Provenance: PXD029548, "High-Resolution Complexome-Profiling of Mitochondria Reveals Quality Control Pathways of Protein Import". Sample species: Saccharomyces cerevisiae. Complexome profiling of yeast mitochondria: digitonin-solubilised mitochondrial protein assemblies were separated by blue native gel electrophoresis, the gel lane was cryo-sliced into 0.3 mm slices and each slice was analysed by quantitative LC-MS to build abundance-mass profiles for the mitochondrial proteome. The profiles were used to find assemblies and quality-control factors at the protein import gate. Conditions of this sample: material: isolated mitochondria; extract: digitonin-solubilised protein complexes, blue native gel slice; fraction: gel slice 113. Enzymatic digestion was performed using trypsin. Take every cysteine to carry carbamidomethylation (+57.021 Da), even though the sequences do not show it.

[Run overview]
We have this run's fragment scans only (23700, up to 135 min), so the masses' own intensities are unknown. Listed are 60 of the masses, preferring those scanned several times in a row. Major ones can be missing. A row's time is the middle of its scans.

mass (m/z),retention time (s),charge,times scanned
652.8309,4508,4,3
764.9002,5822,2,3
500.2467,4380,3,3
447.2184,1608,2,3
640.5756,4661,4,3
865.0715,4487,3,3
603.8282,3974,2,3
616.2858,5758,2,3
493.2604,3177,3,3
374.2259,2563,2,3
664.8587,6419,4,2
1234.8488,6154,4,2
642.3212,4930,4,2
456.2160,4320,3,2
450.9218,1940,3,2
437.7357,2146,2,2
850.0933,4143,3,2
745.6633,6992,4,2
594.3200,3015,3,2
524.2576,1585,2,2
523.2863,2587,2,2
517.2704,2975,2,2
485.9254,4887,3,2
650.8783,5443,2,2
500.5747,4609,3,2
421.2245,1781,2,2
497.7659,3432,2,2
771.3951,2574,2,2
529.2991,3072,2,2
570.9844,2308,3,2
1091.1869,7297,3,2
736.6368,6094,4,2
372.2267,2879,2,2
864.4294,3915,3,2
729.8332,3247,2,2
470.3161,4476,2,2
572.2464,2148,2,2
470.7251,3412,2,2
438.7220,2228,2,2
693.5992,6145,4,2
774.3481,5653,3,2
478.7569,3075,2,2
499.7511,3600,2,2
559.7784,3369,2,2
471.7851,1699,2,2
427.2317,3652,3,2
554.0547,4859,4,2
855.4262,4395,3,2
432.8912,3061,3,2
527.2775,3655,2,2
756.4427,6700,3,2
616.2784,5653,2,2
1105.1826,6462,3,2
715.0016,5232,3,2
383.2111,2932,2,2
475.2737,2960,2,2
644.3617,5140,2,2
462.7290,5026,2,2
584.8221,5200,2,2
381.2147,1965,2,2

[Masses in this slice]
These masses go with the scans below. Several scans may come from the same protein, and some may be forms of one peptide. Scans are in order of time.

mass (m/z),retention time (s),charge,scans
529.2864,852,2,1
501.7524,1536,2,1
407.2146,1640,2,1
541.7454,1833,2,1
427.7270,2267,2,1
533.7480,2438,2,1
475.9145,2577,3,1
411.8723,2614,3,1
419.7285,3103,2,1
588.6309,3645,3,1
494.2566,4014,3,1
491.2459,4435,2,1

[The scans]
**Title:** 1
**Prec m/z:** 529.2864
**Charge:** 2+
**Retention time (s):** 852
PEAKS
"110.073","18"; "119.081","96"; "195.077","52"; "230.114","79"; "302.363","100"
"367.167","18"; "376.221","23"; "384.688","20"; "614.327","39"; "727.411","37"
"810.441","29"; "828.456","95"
Peptide candidates:
* TQTITHTQK (prob. 99%)
Protein: Uncharacterized protein YBL059W (YBL059W, P34224)
Explained peaks: 110.073 (immonium H) | 230.114 (b2) | 376.221 (y3) | 614.327 (y5) | 727.411 (y6) | 810.441 (y7-H2O) | 828.456 (y7)

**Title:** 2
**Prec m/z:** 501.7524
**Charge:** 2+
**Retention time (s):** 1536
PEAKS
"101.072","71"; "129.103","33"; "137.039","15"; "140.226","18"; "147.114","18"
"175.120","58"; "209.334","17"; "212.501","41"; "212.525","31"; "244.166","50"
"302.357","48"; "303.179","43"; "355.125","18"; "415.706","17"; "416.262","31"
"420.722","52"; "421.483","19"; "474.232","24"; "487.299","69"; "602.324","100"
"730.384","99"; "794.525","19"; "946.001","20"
Peptide candidates:
* GSQQDALQR (prob. 99%)
Protein: Mitochondrial distribution and morphology protein 31 (MDM31, P38880)
Explained peaks: 101.072 (immonium Q) | 175.120 (y1) | 303.179 (y2) | 416.262 (y3) | 420.722 (y7-H2O²⁺) | 487.299 (y4) | 602.324 (y5) | 730.384 (y6)

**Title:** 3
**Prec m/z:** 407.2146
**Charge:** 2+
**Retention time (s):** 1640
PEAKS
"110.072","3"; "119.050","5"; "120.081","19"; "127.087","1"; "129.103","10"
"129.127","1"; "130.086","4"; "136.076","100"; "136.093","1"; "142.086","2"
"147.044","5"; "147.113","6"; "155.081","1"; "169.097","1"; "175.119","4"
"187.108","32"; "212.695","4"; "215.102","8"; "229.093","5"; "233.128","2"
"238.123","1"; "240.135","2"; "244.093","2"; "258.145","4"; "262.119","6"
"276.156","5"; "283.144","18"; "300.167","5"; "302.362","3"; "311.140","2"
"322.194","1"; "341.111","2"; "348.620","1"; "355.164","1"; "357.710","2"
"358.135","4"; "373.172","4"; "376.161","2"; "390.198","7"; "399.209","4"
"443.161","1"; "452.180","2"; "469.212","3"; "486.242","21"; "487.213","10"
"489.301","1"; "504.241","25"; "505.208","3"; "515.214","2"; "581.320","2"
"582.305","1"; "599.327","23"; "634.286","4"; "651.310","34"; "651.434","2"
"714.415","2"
Peptide candidates:
* DVLSSHR (prob. 95%)
Protein: Hydroxyacyl-thioester dehydratase type 2, mitochondrial (HTD2, P38790)
Explained peaks: 110.072 (immonium H) | 175.119 (y1) | 187.108 (a2) | 215.102 (b2) | 300.167 (y5²⁺) | 399.209 (y3) | 469.212 (y4-NH3) | 486.242 (y4) | 581.320 (y5-H2O) | 582.305 (y5-NH3) | 599.327 (y5)

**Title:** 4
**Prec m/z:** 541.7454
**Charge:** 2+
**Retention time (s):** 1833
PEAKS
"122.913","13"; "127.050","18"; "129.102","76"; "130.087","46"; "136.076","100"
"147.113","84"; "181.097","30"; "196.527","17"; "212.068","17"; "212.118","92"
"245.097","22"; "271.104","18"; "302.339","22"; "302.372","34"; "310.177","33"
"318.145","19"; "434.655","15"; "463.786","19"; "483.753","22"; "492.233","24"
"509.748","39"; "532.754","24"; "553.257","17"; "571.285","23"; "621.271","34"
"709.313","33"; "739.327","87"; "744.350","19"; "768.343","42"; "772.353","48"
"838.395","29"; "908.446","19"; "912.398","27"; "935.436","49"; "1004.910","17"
Peptide candidates:
* M[Oxidation]PVGEENYK (prob. 99%)
Protein: Hydroxyacyl-thioester dehydratase type 2, mitochondrial (HTD2, P38790)
Explained peaks: 129.102 (y1-H2O) | 130.087 (y1-NH3) | 136.076 (immonium Y) | 147.113 (y1) | 181.097 (b2-CH4SO) | 245.097 (b2) | 310.177 (y2) | 509.748 (precursor-CH4SO²⁺) | 553.257 (y4) | 709.313 (b7-CH4SO) | 739.327 (y6) | 838.395 (y7)

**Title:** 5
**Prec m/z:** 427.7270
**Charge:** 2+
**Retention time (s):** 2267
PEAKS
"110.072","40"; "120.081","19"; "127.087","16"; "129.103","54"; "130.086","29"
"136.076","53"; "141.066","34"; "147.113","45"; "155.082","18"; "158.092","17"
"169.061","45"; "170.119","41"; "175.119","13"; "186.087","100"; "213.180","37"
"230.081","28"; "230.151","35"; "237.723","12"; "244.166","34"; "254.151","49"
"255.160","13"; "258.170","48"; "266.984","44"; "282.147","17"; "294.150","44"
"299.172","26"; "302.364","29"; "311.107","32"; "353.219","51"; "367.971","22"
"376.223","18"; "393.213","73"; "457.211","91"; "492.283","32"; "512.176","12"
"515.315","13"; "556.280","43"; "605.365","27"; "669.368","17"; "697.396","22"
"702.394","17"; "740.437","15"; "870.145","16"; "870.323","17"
Peptide candidates:
* ANLVYM[Oxidation]K (prob. 99%)
Protein: Hydroxyacyl-thioester dehydratase type 2, mitochondrial (HTD2, P38790)
Explained peaks: 129.103 (y1-H2O) | 130.086 (y1-NH3) | 136.076 (immonium Y) | 147.113 (y1) | 158.092 (a2) | 169.061 (b2-NH3) | 186.087 (b2) | 230.151 (y2-CH4SO) | 282.147 (b3-NH3) | 294.150 (y2) | 299.172 (b3) | 376.223 (internal LVY) | 393.213 (y3-CH4SO) | 457.211 (y3) | 492.283 (y4-CH4SO) | 556.280 (y4) | 605.365 (y5-CH4SO) | 669.368 (y5)

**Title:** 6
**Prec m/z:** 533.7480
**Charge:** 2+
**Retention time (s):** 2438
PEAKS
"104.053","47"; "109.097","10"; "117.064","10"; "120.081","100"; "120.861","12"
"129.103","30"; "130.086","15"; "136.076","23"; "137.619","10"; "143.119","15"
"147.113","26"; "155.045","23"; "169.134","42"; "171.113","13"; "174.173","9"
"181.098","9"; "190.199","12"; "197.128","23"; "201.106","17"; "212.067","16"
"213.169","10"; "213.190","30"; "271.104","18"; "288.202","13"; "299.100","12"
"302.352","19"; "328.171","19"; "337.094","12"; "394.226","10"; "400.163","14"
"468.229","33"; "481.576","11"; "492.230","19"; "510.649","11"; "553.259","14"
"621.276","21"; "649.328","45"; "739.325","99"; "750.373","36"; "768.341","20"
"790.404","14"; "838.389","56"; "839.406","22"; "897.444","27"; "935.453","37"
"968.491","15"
Against scan 4, the neutral mass is about 15.99 Da lighter. The peaks in common include that scan's y1, y4, y6 and y7.
Peptide candidates:
* MPVGEENYK (prob. 99%)
Protein: Hydroxyacyl-thioester dehydratase type 2, mitochondrial (HTD2, P38790)
Explained peaks: 104.053 (immonium M) | 129.103 (y1-H2O) | 130.086 (y1-NH3) | 136.076 (immonium Y) | 147.113 (y1) | 201.106 (a2) | 328.171 (b3) | 468.229 (y8²⁺) | 553.259 (y4) | 739.325 (y6) | 838.389 (y7) | 935.453 (y8)

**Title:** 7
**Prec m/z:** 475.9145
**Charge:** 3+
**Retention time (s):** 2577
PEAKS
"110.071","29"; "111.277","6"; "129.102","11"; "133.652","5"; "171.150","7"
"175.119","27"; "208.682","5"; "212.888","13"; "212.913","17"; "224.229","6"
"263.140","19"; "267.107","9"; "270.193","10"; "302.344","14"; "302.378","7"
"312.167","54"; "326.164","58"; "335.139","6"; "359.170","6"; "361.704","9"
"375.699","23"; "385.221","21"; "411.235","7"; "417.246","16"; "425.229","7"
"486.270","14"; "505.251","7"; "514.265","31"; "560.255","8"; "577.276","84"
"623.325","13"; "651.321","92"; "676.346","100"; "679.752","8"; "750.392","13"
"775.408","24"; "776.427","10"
Peptide candidates:
* IRDEHVVCIER (prob. 99%)
Protein: Hydroxyacyl-thioester dehydratase type 2, mitochondrial (HTD2, P38790)
Explained peaks: 110.071 (immonium H) | 175.119 (y1) | 267.107 (internal EH) | 270.193 (b2) | 326.164 (b5²⁺) | 375.699 (b6²⁺) | 385.221 (b3) | 417.246 (y3) | 425.229 (b7²⁺) | 486.270 (a4) | 505.251 (b8²⁺) | 514.265 (b4) | 560.255 (y4-NH3) | 577.276 (y4) | 623.325 (a5) | 651.321 (b5) | 676.346 (y5) | 750.392 (b6) | 775.408 (y6)

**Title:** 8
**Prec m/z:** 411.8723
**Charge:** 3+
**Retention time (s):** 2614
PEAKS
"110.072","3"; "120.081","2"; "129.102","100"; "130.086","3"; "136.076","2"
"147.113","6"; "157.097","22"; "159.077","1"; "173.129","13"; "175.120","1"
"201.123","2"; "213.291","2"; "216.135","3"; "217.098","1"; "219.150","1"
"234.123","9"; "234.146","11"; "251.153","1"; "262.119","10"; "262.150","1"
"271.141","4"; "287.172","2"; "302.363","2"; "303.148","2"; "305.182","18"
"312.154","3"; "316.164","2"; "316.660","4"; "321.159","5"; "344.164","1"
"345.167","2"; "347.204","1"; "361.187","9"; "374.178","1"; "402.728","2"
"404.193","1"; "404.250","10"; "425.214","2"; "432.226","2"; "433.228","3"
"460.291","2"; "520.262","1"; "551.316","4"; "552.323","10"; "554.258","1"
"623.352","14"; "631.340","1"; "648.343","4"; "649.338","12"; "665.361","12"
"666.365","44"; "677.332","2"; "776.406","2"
Peptide candidates:
* IHWDKEYSR (prob. 90%)
Protein: Hydroxyacyl-thioester dehydratase type 2, mitochondrial (HTD2, P38790)
Explained peaks: 110.072 (immonium H) | 136.076 (immonium Y) | 175.120 (y1) | 251.153 (b2) | 262.150 (y2) | 374.178 (y8³⁺) | 425.214 (y3) | 554.258 (y4)
Likely also present: GVNFVASK, 2+, precursor 411.23. Ions: 147.113 (y1) | 157.097 (b2) | 234.146 (y2) | 271.141 (b3) | 305.182 (y3) | 404.250 (y4) | 551.316 (y5) | 665.361 (y6)

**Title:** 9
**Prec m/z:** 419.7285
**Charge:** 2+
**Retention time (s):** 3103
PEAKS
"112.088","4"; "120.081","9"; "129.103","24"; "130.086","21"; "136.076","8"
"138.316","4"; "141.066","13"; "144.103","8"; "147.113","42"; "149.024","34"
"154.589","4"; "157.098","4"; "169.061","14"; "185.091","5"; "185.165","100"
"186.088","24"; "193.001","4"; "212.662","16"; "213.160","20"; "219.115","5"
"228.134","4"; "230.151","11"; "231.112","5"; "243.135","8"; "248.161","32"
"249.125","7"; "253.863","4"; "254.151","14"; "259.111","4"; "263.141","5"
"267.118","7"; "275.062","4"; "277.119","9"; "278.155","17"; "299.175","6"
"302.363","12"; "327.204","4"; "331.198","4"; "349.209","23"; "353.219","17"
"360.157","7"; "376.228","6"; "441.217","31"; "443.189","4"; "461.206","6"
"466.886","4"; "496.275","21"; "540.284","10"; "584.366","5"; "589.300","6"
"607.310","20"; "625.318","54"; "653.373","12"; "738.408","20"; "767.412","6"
Compared with scan 5, the neutral mass is about 16.00 Da lighter. Shared peaks include scan 5's b2, b3 and y1. Shifted by that mass: scan 5's y2 to 278.155, y3 to 441.217, y4 to 540.284, y5 to 653.373.
Peptide candidates:
* ANLVYMK (prob. 99%)
Protein: Hydroxyacyl-thioester dehydratase type 2, mitochondrial (HTD2, P38790)
Explained peaks: 129.103 (y1-H2O) | 130.086 (y1-NH3) | 136.076 (immonium Y) | 147.113 (y1) | 169.061 (b2-NH3) | 186.088 (b2) | 278.155 (y2) | 299.175 (b3) | 327.204 (internal NLV) | 441.217 (y3) | 540.284 (y4) | 653.373 (y5) | 767.412 (y6)
Likely also present: VIEFTTK, 2+, precursor 419.24. Ions: 213.160 (b2) | 248.161 (y2) | 349.209 (y3) | 496.275 (y4) | 625.318 (y5) | 738.408 (y6)

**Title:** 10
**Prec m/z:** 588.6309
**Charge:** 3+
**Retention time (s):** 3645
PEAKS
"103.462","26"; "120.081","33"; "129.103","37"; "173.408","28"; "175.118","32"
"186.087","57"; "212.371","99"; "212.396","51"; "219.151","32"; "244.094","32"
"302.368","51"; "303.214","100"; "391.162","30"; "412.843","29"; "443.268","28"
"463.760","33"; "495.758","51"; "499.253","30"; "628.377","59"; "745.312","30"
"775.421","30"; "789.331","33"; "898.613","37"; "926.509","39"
Peptide candidates:
* ANNEFVVTNM[Oxidation]PLDKR (prob. 90%)
Protein: Uncharacterized protein YBL059W (YBL059W, P34224)
Explained peaks: 120.081 (immonium F) | 175.118 (y1) | 186.087 (b2) | 303.214 (y2) | 391.162 (internal NEF) | 495.758 (y8²⁺) | 628.377 (y5) | 775.421 (y6) | 926.509 (y8-CH4SO)

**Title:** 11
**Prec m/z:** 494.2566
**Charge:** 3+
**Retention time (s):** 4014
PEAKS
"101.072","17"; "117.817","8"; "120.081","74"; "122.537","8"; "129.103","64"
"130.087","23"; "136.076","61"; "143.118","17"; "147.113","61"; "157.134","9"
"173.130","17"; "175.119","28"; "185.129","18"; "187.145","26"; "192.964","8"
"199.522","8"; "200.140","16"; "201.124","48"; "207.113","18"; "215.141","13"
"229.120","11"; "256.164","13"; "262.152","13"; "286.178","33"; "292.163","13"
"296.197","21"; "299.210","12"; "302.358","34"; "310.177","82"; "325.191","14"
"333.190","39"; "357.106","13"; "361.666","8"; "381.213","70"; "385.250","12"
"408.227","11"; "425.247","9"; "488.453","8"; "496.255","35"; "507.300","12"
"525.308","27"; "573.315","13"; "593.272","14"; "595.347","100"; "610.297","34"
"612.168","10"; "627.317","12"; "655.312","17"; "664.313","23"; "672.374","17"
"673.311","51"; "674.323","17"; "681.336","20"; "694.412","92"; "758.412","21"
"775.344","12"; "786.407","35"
Peptide candidates:
* VPLNTFQANYASR (prob. 99%)
Protein: Uncharacterized protein YBL059W (YBL059W, P34224)
Explained peaks: 101.072 (immonium Q) | 120.081 (immonium F) | 136.076 (immonium Y) | 175.119 (y1) | 262.152 (y2) | 325.191 (internal PLN) | 333.190 (y3) | 496.255 (y4) | 507.300 (b5-H2O) | 525.308 (b5) | 593.272 (y5-NH3) | 610.297 (y5) | 664.313 (y6-NH3) | 672.374 (b6) | 681.336 (y6)

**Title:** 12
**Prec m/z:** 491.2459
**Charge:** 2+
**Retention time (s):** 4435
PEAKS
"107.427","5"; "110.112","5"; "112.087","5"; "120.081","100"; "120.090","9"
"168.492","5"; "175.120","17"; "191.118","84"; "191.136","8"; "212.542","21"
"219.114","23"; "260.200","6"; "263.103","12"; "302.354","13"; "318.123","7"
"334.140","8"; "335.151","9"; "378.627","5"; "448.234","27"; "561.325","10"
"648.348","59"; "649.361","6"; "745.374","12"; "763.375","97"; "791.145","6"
Peptide candidates:
* AFDSLLCR (prob. 99%)
Protein: Hydroxyacyl-thioester dehydratase type 2, mitochondrial (HTD2, P38790)
Explained peaks: 112.087 (immonium R-NH3) | 120.081 (immonium F) | 175.120 (y1) | 191.118 (a2) | 219.114 (b2) | 263.103 (internal FD) | 318.123 (y2-NH3) | 334.140 (b3) | 335.151 (y2) | 448.234 (y3) | 561.325 (y4) | 648.348 (y5) | 745.374 (y6-H2O) | 763.375 (y6)

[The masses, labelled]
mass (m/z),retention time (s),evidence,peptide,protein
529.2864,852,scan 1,TQTITHTQK,YBL059W
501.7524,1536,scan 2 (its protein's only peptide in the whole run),GSQQDALQR,MDM31 (rests on one peptide)
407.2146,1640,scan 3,DVLSSHR,HTD2
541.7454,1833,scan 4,M[Oxidation]PVGEENYK,HTD2
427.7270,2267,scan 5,ANLVYM[Oxidation]K,HTD2
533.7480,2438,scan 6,MPVGEENYK,HTD2
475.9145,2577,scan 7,IRDEHVVCIER,HTD2
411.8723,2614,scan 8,IHWDKEYSR,HTD2
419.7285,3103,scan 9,ANLVYMK,HTD2
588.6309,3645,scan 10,ANNEFVVTNM[Oxidation]PLDKR,YBL059W
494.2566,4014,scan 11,VPLNTFQANYASR,YBL059W
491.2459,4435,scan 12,AFDSLLCR,HTD2

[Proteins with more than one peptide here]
- Scans 1, 10 and 11: 3 peptides of Uncharacterized protein YBL059W (YBL059W, P34224). These scans cover residues 96-117 and 161-175 of its 193 residues.
- Scans 3, 4, 5, 6, 7, 8, 9 and 12: 6 peptides of Hydroxyacyl-thioester dehydratase type 2, mitochondrial (HTD2, P38790). These scans cover residues 10-16, 19-26, 109-119, 157-165, 190-198 and 269-275 of its 280 residues.